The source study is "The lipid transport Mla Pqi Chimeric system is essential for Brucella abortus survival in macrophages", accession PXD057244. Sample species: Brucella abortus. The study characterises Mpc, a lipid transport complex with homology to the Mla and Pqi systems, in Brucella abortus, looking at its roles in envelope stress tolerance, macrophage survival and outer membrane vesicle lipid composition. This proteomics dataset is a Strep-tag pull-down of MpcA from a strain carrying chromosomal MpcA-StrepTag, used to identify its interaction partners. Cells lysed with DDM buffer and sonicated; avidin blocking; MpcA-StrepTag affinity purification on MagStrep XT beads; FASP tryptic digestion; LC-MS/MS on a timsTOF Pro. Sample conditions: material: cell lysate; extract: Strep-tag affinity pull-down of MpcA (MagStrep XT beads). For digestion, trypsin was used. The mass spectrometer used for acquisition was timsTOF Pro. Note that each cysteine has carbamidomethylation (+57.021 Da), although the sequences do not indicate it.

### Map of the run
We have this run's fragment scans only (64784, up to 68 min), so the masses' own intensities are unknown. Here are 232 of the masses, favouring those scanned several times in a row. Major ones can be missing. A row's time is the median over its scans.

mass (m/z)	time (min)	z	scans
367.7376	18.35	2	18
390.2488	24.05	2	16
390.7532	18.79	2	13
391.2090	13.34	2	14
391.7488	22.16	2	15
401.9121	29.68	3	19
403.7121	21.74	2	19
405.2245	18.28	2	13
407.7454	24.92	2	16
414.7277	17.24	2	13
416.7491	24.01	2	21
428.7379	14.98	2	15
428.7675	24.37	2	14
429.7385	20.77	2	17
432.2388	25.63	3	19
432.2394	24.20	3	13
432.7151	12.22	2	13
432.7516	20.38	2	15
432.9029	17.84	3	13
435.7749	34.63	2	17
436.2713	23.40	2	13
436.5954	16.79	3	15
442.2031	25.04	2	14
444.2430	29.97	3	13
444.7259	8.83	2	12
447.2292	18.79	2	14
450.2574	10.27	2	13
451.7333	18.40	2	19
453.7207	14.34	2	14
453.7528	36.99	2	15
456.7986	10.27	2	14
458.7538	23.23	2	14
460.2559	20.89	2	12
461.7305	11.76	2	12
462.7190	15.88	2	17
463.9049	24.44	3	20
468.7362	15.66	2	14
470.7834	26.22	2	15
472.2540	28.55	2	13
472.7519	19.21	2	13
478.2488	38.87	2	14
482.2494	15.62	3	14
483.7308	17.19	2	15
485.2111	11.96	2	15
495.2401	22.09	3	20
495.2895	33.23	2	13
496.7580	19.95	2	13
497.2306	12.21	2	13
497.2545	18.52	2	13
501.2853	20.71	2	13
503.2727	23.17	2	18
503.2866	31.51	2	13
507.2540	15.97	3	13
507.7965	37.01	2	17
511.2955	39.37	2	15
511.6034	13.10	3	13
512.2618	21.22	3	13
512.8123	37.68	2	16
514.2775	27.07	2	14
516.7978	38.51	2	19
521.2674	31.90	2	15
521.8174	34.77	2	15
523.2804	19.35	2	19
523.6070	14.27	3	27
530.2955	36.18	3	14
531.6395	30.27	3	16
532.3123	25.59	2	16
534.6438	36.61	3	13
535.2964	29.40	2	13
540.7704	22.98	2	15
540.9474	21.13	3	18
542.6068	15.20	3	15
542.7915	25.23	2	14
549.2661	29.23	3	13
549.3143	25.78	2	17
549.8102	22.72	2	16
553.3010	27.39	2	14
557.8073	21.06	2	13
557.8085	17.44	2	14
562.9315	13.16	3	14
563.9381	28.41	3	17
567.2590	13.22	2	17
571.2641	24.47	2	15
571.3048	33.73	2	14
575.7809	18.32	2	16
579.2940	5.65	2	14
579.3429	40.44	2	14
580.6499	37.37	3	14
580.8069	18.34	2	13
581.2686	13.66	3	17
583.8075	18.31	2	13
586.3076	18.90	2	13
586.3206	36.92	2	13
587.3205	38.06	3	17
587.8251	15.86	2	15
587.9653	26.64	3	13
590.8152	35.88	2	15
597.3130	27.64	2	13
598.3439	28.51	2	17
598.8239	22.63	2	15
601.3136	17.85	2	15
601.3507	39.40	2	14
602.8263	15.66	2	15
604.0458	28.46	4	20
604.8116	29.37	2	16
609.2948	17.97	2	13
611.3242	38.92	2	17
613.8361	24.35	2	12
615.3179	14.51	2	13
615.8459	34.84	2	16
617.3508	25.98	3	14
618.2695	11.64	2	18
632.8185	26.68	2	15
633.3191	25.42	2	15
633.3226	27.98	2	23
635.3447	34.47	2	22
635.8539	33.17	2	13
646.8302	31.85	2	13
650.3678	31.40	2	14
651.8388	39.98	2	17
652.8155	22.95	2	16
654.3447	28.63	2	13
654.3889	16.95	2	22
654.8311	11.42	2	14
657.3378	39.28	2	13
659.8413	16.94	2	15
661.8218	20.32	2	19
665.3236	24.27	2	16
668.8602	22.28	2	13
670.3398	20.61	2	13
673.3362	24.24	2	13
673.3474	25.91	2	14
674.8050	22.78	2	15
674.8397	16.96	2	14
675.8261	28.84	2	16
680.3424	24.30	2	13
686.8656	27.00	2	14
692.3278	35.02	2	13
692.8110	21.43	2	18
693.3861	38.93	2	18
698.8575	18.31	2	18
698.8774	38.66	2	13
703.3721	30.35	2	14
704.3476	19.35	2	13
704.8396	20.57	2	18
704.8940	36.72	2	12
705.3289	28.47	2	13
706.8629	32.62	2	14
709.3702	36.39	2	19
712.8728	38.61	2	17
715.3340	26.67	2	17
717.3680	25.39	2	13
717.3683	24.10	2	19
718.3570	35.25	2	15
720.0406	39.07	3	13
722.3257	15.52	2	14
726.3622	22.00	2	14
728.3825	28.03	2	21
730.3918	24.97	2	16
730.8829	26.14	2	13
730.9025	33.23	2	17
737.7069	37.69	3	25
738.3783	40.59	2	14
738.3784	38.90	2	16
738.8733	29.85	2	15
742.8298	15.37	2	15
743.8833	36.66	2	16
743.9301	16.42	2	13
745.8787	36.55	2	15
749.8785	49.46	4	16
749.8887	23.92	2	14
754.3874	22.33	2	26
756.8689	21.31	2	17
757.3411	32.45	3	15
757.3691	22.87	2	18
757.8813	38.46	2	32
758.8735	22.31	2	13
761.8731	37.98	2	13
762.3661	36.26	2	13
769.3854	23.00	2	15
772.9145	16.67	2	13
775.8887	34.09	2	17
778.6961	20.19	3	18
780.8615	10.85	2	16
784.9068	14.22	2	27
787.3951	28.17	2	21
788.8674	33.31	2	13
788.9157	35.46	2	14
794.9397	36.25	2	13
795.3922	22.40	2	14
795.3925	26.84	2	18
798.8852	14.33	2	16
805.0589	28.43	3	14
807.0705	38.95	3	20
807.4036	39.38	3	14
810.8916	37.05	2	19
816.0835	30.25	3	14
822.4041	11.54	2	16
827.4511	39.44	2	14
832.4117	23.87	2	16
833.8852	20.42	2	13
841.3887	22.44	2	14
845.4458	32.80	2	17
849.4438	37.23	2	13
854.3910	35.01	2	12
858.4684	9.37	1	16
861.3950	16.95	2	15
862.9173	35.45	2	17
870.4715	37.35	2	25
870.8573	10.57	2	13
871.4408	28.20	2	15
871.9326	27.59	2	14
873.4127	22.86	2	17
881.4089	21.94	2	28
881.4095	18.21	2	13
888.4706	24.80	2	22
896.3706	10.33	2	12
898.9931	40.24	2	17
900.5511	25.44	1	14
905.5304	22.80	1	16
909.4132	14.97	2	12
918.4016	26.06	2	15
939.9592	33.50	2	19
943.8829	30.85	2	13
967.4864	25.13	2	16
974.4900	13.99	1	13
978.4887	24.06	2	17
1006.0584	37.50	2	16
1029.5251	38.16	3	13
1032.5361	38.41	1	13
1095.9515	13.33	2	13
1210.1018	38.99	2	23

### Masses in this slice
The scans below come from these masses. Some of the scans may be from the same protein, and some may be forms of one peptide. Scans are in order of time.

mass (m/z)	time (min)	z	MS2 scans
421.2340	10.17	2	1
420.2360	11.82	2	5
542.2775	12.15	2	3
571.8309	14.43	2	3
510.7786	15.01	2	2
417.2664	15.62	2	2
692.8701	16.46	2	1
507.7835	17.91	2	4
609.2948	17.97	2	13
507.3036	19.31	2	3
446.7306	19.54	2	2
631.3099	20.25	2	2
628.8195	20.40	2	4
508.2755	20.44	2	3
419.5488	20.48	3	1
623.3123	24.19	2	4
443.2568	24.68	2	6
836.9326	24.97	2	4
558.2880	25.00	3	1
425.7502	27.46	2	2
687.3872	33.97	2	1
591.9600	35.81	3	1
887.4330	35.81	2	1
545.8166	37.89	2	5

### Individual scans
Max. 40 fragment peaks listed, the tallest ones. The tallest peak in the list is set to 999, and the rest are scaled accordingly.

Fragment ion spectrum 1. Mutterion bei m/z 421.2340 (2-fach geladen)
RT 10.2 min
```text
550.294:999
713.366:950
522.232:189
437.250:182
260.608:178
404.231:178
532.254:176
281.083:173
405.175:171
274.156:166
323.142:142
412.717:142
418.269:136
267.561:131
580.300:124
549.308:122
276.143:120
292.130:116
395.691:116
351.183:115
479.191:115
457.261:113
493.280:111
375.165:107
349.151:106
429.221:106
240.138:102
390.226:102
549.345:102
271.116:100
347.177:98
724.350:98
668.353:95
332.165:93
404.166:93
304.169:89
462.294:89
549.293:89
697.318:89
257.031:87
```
Sequences that fit:
* KYGAQFK (fairly high, 95%)
Peak labels: y5 at 550.294 | y6 at 713.366 | y3-H2O at 404.231 | b2-H2O at 274.156 | prec-NH3²⁺ at 412.717 | int(YGA) at 292.130 | y4 at 493.280 | b3-NH3 at 332.165

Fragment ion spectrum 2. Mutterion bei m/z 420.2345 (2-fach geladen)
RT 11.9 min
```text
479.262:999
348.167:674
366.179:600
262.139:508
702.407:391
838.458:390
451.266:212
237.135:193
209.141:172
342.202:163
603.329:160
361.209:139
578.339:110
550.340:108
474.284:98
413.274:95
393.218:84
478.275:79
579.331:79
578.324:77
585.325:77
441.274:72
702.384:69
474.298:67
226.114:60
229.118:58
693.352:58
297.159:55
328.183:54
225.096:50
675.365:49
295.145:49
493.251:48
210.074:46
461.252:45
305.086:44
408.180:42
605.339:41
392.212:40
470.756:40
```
Sequences that fit:
* HVELVDK (high, 99%)
Peak labels: b4 at 479.262 | b3-H2O at 348.167 | b3 at 366.179 | y2 at 262.139 | y6 at 702.407 | a4 at 451.266 | b2 at 237.135 | a2 at 209.141 | int(VEL) at 342.202 | y5 at 603.329 | y3 at 361.209 | b5 at 578.324 | y5-H2O at 585.325 | int(VELV) at 441.274 | y4 at 474.298 | int(VE) at 229.118 | b6 at 693.352 | b4-H2O at 461.252

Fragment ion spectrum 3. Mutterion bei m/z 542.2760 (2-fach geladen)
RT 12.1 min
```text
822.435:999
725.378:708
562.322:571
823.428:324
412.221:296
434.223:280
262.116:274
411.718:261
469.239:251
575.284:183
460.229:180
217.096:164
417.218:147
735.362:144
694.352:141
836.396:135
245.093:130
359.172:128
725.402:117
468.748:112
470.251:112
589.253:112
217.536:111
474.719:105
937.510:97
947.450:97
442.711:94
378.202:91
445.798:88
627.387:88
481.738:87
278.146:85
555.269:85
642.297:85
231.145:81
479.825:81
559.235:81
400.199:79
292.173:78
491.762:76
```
Sequences that fit:
* FNPYKGETK (high, 99%)
Peak labels: y7 at 822.435 | y6 at 725.378 | y5 at 562.322 | y4 at 434.223 | b2 at 262.116 | y7²⁺ at 411.718 | int(PYKGE) at 575.284 | y8-NH3²⁺ at 460.229 | b7 at 836.396 | b2-NH3 at 245.093 | b3 at 359.172 | y8²⁺ at 468.748

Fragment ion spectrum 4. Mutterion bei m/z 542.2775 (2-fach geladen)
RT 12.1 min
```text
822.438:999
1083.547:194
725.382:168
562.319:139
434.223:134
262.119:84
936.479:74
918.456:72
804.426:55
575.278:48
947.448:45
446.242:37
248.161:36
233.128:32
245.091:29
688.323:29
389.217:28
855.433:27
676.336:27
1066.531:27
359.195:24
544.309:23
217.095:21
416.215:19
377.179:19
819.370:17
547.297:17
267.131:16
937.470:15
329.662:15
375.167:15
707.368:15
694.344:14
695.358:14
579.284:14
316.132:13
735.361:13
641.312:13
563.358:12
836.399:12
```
Same precursor as scan 3 and at about the same time. The peaks in common include that scan's b2, b7, y4, y5, y6 and y7.
Sequences that fit:
* FNPYKGETK (high, 99%)
Peak labels: y7 at 822.438 | prec at 1083.547 | y6 at 725.382 | y5 at 562.319 | y4 at 434.223 | b2 at 262.119 | y8 at 936.479 | y8-H2O at 918.456 | y7-H2O at 804.426 | int(PYKG) at 446.242 | y2 at 248.161 | b2-NH3 at 245.091 | int(PYK) at 389.217 | int(PYKGET) at 676.336 | y3-H2O at 359.195 | y5-H2O at 544.309 | y4-H2O at 416.215 | b7-NH3 at 819.370 | int(NPY) at 375.167 | y6-H2O at 707.368 | b7 at 836.399

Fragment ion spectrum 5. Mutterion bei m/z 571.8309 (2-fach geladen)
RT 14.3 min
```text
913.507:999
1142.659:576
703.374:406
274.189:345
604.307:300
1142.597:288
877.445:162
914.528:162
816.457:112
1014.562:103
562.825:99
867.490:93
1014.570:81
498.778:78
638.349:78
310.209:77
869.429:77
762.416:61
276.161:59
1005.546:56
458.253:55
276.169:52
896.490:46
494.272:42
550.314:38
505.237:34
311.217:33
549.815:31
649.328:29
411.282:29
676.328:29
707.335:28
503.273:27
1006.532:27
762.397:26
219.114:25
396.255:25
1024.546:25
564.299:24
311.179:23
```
Sequences that fit:
* KTPIVVNDTR (high, 99%)
Peak labels: y8 at 913.507 | prec at 1142.659 | y6 at 703.374 | y5 at 604.307 | y7 at 816.457 | y9 at 1014.562 | prec-H2O²⁺ at 562.825 | b8 at 867.490 | y9-H2O²⁺ at 498.778 | int(PIVVND) at 638.349 | y2 at 276.169 | y8-NH3 at 896.490 | y4 at 505.237
Probably mixed in: HKDIYPDVR, charge 2, m/z 571.80; its peaks: y2 at 274.189 | b4 at 494.272 | y5 at 649.328 | y6 at 762.416 | y7 at 877.445

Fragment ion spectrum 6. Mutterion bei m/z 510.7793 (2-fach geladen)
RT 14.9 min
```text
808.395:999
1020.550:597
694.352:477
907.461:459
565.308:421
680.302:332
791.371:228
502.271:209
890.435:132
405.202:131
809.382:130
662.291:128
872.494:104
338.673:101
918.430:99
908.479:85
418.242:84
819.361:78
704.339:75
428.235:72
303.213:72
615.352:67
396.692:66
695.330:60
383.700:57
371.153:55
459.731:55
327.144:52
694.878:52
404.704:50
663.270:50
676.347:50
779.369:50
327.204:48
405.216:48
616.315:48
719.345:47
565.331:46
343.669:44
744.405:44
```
Sequences that fit:
* LVNEFDRK (high, 99%)
Peak labels: y6 at 808.395 | prec at 1020.550 | y5 at 694.352 | y7 at 907.461 | y4 at 565.308 | y6-NH3 at 791.371 | prec-NH3²⁺ at 502.271 | y7-NH3 at 890.435 | y5-H2O²⁺ at 338.673 | y3 at 418.242 | y2 at 303.213 | y6²⁺ at 404.704 | y5-H2O at 676.347 | b3 at 327.204

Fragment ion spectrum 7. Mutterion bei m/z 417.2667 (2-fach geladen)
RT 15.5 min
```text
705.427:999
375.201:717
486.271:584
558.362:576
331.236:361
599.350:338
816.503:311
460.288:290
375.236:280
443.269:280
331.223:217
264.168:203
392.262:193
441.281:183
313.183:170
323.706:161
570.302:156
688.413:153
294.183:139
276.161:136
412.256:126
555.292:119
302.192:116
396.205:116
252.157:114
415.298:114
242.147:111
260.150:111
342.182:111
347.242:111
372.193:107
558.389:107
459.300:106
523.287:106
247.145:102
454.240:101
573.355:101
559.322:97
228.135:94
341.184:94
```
Sequences that fit:
* KFVQLAK (fairly high, 95%)
Peak labels: y6 at 705.427 | int(FVQ) at 375.201 | b4-NH3 at 486.271 | y5 at 558.362 | y3 at 331.236 | b5-NH3 at 599.350 | b3 at 375.236 | y4-H2O at 441.281 | y6-NH3 at 688.413 | int(VQLA) at 412.256 | b4²⁺ at 252.157 | a3 at 347.242 | y4 at 459.300 | int(FV) at 247.145 | int(VQ) at 228.135

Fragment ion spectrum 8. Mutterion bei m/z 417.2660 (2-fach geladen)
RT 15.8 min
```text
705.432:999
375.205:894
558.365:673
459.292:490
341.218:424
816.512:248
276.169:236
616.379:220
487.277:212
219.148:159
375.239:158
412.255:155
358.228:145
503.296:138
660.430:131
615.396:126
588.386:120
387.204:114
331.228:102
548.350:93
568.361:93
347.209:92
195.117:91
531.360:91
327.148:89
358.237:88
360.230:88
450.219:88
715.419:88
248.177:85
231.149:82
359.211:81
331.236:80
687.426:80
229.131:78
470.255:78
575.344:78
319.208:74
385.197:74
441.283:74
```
Same precursor as scan 7 and at about the same time. Recurring here: that scan's b3, y3, y4, y5 and y6.
Sequences that fit:
* KFVQLAK (high, 99%)
Peak labels: y6 at 705.432 | int(FVQ) at 375.205 | y5 at 558.365 | y4 at 459.292 | int(VQL) at 341.218 | b2 at 276.169 | b5 at 616.379 | b3 at 375.239 | int(VQLA) at 412.255 | b4 at 503.296 | a5 at 588.386 | a2 at 248.177 | y3 at 331.236 | b6 at 687.426 | y4-H2O at 441.283

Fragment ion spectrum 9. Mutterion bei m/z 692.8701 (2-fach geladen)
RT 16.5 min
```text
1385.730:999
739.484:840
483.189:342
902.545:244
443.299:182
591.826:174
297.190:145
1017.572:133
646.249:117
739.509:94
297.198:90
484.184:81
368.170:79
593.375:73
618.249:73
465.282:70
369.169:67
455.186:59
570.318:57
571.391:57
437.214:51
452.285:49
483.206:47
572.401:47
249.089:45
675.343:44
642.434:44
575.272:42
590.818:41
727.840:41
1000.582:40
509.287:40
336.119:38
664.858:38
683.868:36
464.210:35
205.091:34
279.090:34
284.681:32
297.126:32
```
Sequences that fit:
* GFYDYPAKPAKK (high, 99%)
Peak labels: y7 at 739.484 | b4 at 483.189 | y8 at 902.545 | y4 at 443.299 | int(PAK) at 297.190 | y9 at 1017.572 | b5 at 646.249 | int(PAKPAK) at 593.375 | int(PAKPA) at 465.282 | y5 at 571.391 | y6 at 642.434 | y10²⁺ at 590.818 | y9²⁺ at 509.287 | prec-H2O²⁺ at 683.868

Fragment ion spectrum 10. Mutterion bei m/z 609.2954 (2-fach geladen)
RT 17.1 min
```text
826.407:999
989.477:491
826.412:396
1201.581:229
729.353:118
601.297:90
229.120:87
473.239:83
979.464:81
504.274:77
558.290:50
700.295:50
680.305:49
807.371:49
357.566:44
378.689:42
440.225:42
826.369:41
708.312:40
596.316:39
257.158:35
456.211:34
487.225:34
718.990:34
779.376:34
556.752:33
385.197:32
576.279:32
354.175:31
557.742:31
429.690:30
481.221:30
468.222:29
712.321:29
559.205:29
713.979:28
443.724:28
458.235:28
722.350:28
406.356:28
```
Sequences that fit:
* DLYPQQNPDK (high, 99%)
Peak labels: y7 at 826.407 | y8 at 989.477 | y6 at 729.353 | y5 at 601.297 | b2 at 229.120 | y4 at 473.239 | int(PQQNPD) at 680.305 | y4-NH3 at 456.211 | int(PQQN) at 468.222 | y6-NH3 at 712.321

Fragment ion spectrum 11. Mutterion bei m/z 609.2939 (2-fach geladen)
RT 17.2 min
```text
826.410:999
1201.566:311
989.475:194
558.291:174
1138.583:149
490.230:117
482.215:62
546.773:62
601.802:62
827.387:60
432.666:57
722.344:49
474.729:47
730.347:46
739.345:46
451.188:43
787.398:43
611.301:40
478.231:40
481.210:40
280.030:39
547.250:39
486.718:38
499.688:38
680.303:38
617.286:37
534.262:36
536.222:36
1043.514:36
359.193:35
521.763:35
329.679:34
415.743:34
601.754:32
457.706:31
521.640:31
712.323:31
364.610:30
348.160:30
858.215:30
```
Sequences that fit:
* DLYPQQNPDK (fairly high, 90%)
Peak labels: y7 at 826.410 | y8 at 989.475 | y8-NH3²⁺ at 486.718 | int(PQQNPD) at 680.303 | b5 at 617.286 | y3 at 359.193 | y6-NH3 at 712.323

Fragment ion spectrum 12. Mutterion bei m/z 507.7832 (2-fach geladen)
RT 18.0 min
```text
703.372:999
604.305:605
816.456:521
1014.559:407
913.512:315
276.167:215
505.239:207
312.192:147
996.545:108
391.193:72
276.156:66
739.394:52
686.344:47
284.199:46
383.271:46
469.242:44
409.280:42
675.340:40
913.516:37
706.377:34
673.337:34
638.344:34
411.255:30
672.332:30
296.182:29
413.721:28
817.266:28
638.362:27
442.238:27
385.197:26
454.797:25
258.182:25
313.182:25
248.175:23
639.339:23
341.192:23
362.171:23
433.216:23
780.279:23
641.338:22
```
Relative to scan 5, the neutral mass is about 128.10 Da lighter. Recurring here: that scan's y2, y4, y5, y6, y7 and y8. Shifted by that mass: that scan's b8 to 739.394 (b7 here).
Sequences that fit:
* TPIVVNDTR (high, 99%)
Peak labels: y6 at 703.372 | y5 at 604.305 | y7 at 816.456 | prec at 1014.559 | y8 at 913.512 | y2 at 276.167 | y4 at 505.239 | b3 at 312.192 | y3 at 391.193 | b7 at 739.394 | y6-NH3 at 686.344 | a3 at 284.199 | int(PIVV) at 409.280

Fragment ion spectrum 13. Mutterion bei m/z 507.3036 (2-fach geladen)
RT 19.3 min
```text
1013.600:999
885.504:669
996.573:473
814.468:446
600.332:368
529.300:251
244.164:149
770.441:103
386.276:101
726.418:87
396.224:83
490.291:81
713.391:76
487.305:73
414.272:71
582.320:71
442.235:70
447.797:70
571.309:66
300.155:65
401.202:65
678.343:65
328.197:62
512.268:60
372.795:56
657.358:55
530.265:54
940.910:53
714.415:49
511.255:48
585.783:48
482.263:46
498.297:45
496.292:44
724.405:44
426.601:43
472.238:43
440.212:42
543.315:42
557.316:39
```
Sequences that fit:
* KATLADLGPK (high, 99%)
Peak labels: prec at 1013.600 | y9 at 885.504 | y8 at 814.468 | b6 at 600.332 | y5 at 529.300 | y2 at 244.164 | b8 at 770.441 | a4 at 386.276 | b4 at 414.272 | b6-H2O at 582.320 | int(LAD) at 300.155 | int(TLAD) at 401.202 | y5-NH3 at 512.268 | prec-H2O²⁺ at 498.297

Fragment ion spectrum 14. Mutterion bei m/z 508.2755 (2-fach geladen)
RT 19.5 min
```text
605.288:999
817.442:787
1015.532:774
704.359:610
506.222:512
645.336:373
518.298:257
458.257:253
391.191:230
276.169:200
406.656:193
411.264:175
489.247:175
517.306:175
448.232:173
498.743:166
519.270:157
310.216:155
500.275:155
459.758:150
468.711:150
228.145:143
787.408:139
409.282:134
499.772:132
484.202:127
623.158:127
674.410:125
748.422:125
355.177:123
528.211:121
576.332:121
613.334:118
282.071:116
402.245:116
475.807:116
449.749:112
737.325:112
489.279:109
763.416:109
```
Compared with scan 12, this peptide measures about 0.98 Da heavier. The peaks in common include scan 12's y2 and y3. Moved by the same mass: scan 12's y4 to 506.222, y5 to 605.288, y6 to 704.359, y7 to 817.442.
Sequences that fit:
* TPIVVN(+0.98)DTR (high, 99%)
Peak labels: y5 at 605.288 | y7 at 817.442 | y6 at 704.359 | y4 at 506.222 | y3 at 391.191 | y2 at 276.169 | b4 at 411.264 | int(PIVV) at 409.282

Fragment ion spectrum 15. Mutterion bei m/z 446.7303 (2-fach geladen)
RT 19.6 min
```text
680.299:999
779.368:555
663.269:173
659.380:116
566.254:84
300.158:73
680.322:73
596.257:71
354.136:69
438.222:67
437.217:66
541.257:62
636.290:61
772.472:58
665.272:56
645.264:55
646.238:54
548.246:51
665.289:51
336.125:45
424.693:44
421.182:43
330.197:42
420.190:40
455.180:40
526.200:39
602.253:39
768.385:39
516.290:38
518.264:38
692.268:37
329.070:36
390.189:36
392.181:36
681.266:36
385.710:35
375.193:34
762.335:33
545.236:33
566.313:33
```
Relative to scan 6, the neutral mass is about 128.10 Da lighter. Moved by the same mass: scan 6's y4 to 437.217 (y3 here), y5 to 566.254 (y4 here), y6 to 680.299 (y5 here), y7 to 779.368 (y6 here).
Sequences that fit:
* LVNEFDR (high, 98%)
Peak labels: y5 at 680.299 | y6 at 779.368 | y5-NH3 at 663.269 | y4 at 566.254 | prec-NH3²⁺ at 438.222 | y3 at 437.217 | y4-H2O at 548.246 | y3-NH3 at 420.190 | y6²⁺ at 390.189 | y6-NH3 at 762.335

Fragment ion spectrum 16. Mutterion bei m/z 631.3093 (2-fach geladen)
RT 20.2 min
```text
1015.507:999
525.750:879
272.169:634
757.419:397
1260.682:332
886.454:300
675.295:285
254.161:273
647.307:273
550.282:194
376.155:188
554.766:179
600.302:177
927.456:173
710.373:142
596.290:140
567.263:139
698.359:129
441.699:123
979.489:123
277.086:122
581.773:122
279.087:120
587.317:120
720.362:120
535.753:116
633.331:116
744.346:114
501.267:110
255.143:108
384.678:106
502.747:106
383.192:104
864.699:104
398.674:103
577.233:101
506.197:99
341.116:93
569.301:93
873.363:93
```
Sequences that fit:
* VM(+15.99)EEGIVTDPR (high, 99%)
Peak labels: y9 at 1015.507 | y2 at 272.169 | y7 at 757.419 | y8 at 886.454 | b6 at 675.295 | y2-H2O at 254.161 | a6 at 647.307 | b3 at 376.155 | b7-CH4SO at 710.373 | y10²⁺ at 581.773 | y5 at 587.317 | y2-NH3 at 255.143 | y5-H2O at 569.301

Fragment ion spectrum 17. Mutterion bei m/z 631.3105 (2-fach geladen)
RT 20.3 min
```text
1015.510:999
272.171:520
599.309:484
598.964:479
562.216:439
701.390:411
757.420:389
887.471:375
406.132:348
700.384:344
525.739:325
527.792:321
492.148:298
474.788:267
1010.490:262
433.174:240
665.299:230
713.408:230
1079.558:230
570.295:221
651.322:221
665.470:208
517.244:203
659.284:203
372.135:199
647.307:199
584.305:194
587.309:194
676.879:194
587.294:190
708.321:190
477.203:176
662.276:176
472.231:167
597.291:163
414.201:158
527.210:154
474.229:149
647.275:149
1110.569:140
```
Same precursor as scan 16 and at about the same time. Recurring here: that scan's y2, y5, y7 and y9.
Sequences that fit:
* VM(+15.99)EEGIVTDPR (high, 99%)
Peak labels: y9 at 1015.510 | y2 at 272.171 | prec-CH4SO²⁺ at 599.309 | b5 at 562.216 | y7 at 757.420 | y5 at 587.309

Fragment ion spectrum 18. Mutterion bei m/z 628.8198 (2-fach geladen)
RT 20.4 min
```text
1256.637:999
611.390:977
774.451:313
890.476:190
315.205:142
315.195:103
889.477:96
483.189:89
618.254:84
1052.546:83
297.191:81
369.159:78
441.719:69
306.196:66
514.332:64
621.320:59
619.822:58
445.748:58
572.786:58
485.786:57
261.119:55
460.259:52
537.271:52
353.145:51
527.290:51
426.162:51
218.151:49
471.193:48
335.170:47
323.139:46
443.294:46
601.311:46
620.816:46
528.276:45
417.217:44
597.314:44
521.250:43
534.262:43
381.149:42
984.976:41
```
Compared with scan 9, this peptide measures about 128.10 Da lighter. Recurring here: that scan's b4. Moved by the same mass: that scan's y4 to 315.205 (y3 here), y5 to 443.294 (y4 here), y6 to 514.332 (y5 here), y7 to 611.390 (y6 here), y8 to 774.451 (y7 here).
Sequences that fit:
* GFYDYPAKPAK (high, 99%)
Peak labels: prec at 1256.637 | y6 at 611.390 | y7 at 774.451 | y3 at 315.205 | y8 at 889.477 | b4 at 483.189 | y9 at 1052.546 | y3-H2O at 297.191 | y6²⁺ at 306.196 | y5 at 514.332 | prec-H2O²⁺ at 619.822 | int(YPAK) at 460.259 | y2 at 218.151 | y4 at 443.294

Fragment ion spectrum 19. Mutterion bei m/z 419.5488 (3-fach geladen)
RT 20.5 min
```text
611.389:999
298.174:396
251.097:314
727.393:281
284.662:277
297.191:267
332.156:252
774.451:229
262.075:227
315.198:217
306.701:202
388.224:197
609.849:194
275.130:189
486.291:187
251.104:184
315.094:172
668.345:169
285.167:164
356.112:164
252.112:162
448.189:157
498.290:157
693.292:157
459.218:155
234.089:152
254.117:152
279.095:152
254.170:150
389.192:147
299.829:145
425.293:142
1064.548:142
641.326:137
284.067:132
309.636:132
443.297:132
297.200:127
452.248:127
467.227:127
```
Same neutral mass as scan 18, at another charge and at about the same time. The peaks in common include scan 18's y3, y4, y6 and y7.
Sequences that fit:
* GFYDYPAKPAK (fairly high, 90%)
Peak labels: y6 at 611.389 | y3-NH3 at 298.174 | y3-H2O at 297.191 | y7 at 774.451 | y3 at 315.198 | y4 at 443.297

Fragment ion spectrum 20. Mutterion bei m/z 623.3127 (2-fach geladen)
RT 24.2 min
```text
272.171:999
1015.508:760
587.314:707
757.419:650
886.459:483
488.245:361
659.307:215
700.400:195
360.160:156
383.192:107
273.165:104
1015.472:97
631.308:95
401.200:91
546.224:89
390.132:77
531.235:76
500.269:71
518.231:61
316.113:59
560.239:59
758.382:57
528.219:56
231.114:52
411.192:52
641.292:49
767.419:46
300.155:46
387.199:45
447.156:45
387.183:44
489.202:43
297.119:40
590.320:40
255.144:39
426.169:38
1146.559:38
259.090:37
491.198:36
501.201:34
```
Relative to scan 16, this peptide measures about 15.99 Da lighter. Recurring here: that scan's y2, y5, y7, y8 and y9. Moved by the same mass: scan 16's b3 to 360.160, b6 to 659.307.
Sequences that fit:
* VMEEGIVTDPR (high, 99%)
Peak labels: y2 at 272.171 | y9 at 1015.508 | y5 at 587.314 | y7 at 757.419 | y8 at 886.459 | y4 at 488.245 | b6 at 659.307 | y6 at 700.400 | b3 at 360.160 | a6 at 631.308 | b5 at 546.224 | int(MEE) at 390.132 | a5 at 518.231 | int(EEG) at 316.113 | b7 at 758.382 | b5-H2O at 528.219 | b2 at 231.114 | b6-H2O at 641.292 | int(EGI) at 300.155 | y3 at 387.199 | int(MEEG) at 447.156 | b4 at 489.202 | y2-NH3 at 255.144 | y10 at 1146.559

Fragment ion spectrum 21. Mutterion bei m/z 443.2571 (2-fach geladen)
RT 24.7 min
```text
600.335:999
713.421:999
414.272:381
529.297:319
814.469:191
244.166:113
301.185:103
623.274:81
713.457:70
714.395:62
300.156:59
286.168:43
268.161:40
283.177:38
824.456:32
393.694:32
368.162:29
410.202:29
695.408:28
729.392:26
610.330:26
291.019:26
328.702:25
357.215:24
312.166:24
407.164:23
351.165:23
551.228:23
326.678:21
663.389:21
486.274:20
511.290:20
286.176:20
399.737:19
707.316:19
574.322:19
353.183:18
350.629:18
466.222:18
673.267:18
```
Relative to scan 13, this peptide measures about 128.09 Da lighter. The peaks in common include that scan's y2, y5 and y8. Moved by the same mass: that scan's b4 to 286.176 (b3 here).
Sequences that fit:
* ATLADLGPK (high, 99%)
Peak labels: y6 at 600.335 | y7 at 713.421 | y4 at 414.272 | y5 at 529.297 | y8 at 814.469 | y2 at 244.166 | y3 at 301.185 | int(LAD) at 300.156 | y3-H2O at 283.177 | y7-H2O at 695.408 | b4 at 357.215 | y5-H2O at 511.290 | b3 at 286.176

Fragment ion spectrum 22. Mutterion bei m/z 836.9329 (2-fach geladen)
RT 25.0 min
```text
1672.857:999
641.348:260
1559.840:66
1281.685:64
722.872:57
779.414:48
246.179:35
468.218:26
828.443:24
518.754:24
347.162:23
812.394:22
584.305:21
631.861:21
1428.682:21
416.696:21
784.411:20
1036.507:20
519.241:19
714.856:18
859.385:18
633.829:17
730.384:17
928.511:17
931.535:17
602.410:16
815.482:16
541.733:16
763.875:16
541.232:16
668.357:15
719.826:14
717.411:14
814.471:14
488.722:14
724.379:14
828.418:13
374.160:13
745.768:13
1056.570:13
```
Relative to scan 10, this peptide measures about 455.28 Da heavier. Shifted by that mass: scan 10's y4 to 928.511 (y8 here), y5 to 1056.570 (y9 here), y7 to 1281.685 (y11 here).
Sequences that fit:
* DLYPQQNPDKIDVK (high, 99%)
Peak labels: prec at 1672.857 | y11²⁺ at 641.348 | y11 at 1281.685 | y12²⁺ at 722.872 | y13²⁺ at 779.414 | y2 at 246.179 | int(PQQN) at 468.218 | y10-NH3²⁺ at 584.305 | b7 at 859.385 | y8 at 928.511 | b13²⁺ at 763.875 | int(PDKIDV) at 668.357 | y6 at 717.411 | y7 at 814.471 | prec-NH3²⁺ at 828.418 | y9 at 1056.570

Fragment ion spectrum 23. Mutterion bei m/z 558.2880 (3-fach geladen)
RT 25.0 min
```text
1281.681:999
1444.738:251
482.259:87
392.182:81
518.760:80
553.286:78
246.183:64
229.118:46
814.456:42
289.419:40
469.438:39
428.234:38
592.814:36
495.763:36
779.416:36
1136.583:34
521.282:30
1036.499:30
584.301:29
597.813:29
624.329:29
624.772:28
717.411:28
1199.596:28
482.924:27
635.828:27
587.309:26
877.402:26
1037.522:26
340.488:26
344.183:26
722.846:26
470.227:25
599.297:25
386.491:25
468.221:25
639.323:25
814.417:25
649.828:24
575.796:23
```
The same neutral mass as scan 22, in a different charge state and at about the same time. The peaks in common include that scan's y2, y6, y7, y11 and y13²⁺.
Sequences that fit:
* DLYPQQNPDKIDVK (high, 99%)
Peak labels: y11 at 1281.681 | y12 at 1444.738 | b3 at 392.182 | y2 at 246.183 | b2 at 229.118 | y7 at 814.456 | y10²⁺ at 592.814 | y13²⁺ at 779.416 | y10-NH3²⁺ at 584.301 | y6 at 717.411 | y3-NH3 at 344.183 | int(PQQN) at 468.221

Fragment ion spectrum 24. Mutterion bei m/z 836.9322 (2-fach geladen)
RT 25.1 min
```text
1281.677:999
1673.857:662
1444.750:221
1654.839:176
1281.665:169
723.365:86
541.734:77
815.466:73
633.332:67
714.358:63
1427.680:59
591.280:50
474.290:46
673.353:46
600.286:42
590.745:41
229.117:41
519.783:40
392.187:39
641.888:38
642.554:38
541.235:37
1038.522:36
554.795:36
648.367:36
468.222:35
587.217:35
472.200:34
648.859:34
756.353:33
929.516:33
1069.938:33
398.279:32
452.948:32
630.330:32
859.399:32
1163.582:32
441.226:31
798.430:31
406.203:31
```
The same neutral mass as scan 23, in a different charge state and at about the same time. Recurring here: that scan's b2, b3, y11 and y12.
Sequences that fit:
* DLYPQQNPDKIDVK (fairly high, 90%)
Peak labels: y11 at 1281.677 | y12 at 1444.750 | b12²⁺ at 714.358 | b12 at 1427.680 | b10-H2O²⁺ at 591.280 | y4 at 474.290 | b10²⁺ at 600.286 | b2 at 229.117 | y9-H2O²⁺ at 519.783 | b3 at 392.187 | int(PQQN) at 468.222 | b7 at 859.399

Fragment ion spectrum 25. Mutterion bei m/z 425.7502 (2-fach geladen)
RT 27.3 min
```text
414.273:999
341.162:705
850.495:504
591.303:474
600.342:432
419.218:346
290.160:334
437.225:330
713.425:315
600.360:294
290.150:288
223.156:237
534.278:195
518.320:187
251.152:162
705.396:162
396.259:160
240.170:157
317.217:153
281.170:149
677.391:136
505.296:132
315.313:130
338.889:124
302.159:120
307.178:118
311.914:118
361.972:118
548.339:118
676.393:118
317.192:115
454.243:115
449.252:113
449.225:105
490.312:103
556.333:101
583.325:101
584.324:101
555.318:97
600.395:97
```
Sequences that fit:
* HLWPGLK (high, 99%)
Peak labels: y4 at 414.273 | int(WPG) at 341.162 | b5 at 591.303 | y5 at 600.342 | b3-H2O at 419.218 | b3 at 437.225 | y6 at 713.425 | a2 at 223.156 | b4 at 534.278 | b2 at 251.152 | y4-H2O at 396.259 | y3 at 317.217 | int(LWPG) at 454.243 | y5-NH3 at 583.325

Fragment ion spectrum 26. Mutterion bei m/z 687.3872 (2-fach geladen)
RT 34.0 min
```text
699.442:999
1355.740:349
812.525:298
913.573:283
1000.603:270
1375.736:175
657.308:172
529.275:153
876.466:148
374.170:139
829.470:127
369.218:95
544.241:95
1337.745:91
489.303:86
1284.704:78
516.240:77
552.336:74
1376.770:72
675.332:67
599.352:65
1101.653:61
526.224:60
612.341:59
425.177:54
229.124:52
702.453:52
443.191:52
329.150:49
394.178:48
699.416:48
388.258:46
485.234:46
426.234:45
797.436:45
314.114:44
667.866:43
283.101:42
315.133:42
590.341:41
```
Sequences that fit:
* ASNTSTLPITGLAK (high, 99%)
Peak labels: y7 at 699.442 | y8 at 812.525 | y9 at 913.573 | y10 at 1000.603 | b4 at 374.170 | b6-H2O at 544.241 | y5 at 489.303 | b7 at 675.332 | y12-H2O²⁺ at 599.352 | y11 at 1101.653 | b5-H2O at 443.191 | y4 at 388.258

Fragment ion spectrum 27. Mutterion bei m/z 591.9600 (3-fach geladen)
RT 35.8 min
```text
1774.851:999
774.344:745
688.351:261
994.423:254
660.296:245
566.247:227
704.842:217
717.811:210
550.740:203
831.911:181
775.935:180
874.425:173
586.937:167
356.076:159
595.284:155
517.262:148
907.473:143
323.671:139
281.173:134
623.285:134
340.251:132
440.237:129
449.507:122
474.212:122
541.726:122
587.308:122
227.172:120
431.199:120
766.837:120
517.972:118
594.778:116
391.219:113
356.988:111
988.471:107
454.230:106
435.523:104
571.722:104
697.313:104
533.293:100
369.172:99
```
Sequences that fit:
* LLLDMAENGETFHQR (high, 99%)
Peak labels: y13²⁺ at 774.344 | y5 at 688.351 | y11²⁺ at 660.296 | y12²⁺ at 717.811 | y9-NH3²⁺ at 550.740 | y7 at 874.425 | y10²⁺ M+1 at 595.284 | y3 at 440.237 | y4 at 587.308 | b2 at 227.172 | int(LDMA) at 431.199 | y10²⁺ at 594.778 | y8 at 988.471

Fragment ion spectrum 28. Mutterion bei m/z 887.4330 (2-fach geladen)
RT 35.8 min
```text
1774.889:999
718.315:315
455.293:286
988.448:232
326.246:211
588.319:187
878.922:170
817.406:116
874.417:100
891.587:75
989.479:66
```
Sequences that fit:
* LLLDMAENGETFHQR (fairly high, 90%)
Peak labels: b4 at 455.293 | y8 at 988.448 | prec-NH3²⁺ at 878.922 | y6 at 817.406 | y7 at 874.417

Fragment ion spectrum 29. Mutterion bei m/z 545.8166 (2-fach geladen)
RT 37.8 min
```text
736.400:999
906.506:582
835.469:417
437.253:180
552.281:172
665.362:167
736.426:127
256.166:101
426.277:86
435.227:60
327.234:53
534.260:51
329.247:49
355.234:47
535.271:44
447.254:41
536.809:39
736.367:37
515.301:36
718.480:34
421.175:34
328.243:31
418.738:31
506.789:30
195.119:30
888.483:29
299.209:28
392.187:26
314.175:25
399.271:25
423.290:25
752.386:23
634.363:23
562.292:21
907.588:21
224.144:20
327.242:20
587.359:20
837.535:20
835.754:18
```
Sequences that fit:
* ALAVALDYVR (high, 99%)
Peak labels: y6 at 736.400 | y8 at 906.506 | y7 at 835.469 | y3 at 437.253 | y4 at 552.281 | y5 at 665.362 | b3 at 256.166 | b5 at 426.277 | b4 at 355.234 | prec-H2O²⁺ at 536.809 | a4 at 327.242

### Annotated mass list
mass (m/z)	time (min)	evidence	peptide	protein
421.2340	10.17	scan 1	KYGAQFK	fadB
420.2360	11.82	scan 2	HVELVDK	fadB
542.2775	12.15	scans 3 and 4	FNPYKGETK	fadB
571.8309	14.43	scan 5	KTPIVVNDTR	fadB
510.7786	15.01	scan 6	LVNEFDRK	fadB
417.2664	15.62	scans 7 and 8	KFVQLAK	fadB
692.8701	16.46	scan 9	GFYDYPAKPAKK	fadB
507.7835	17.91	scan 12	TPIVVNDTR	fadB
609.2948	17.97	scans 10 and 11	DLYPQQNPDK	fadB
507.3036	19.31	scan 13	KATLADLGPK	fadB
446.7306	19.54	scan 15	LVNEFDR	fadB
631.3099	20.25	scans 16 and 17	VM(+15.99)EEGIVTDPR	fadB
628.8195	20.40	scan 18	GFYDYPAKPAK	fadB
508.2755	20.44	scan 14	TPIVVN(+0.98)DTR	fadB
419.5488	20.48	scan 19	GFYDYPAKPAK	fadB
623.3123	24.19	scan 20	VMEEGIVTDPR	fadB
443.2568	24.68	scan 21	ATLADLGPK	fadB
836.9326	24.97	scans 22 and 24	DLYPQQNPDKIDVK	fadB
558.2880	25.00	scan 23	DLYPQQNPDKIDVK	fadB
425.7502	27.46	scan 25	HLWPGLK	fadB
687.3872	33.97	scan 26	ASNTSTLPITGLAK	fadB
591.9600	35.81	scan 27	LLLDMAENGETFHQR	fadB
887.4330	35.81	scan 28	LLLDMAENGETFHQR	fadB
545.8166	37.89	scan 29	ALAVALDYVR	fadB

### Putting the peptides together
- Scans 1, 2, 3, 4, 5, 6, 7, 8, 9, 10, 11, 12, 13, 14, 15, 16, 17, 18, 19, 20, 21, 22, 23, 24, 25, 26, 27, 28 and 29: 19 peptides of enoyl-CoA hydratase (fadB, Q578S1). These scans cover residues 438-451, 486-495, 499-508, 566-575, 581-595, 602-634, 651-661, 691-697, 702-708 and 712-735 of its 738 residues.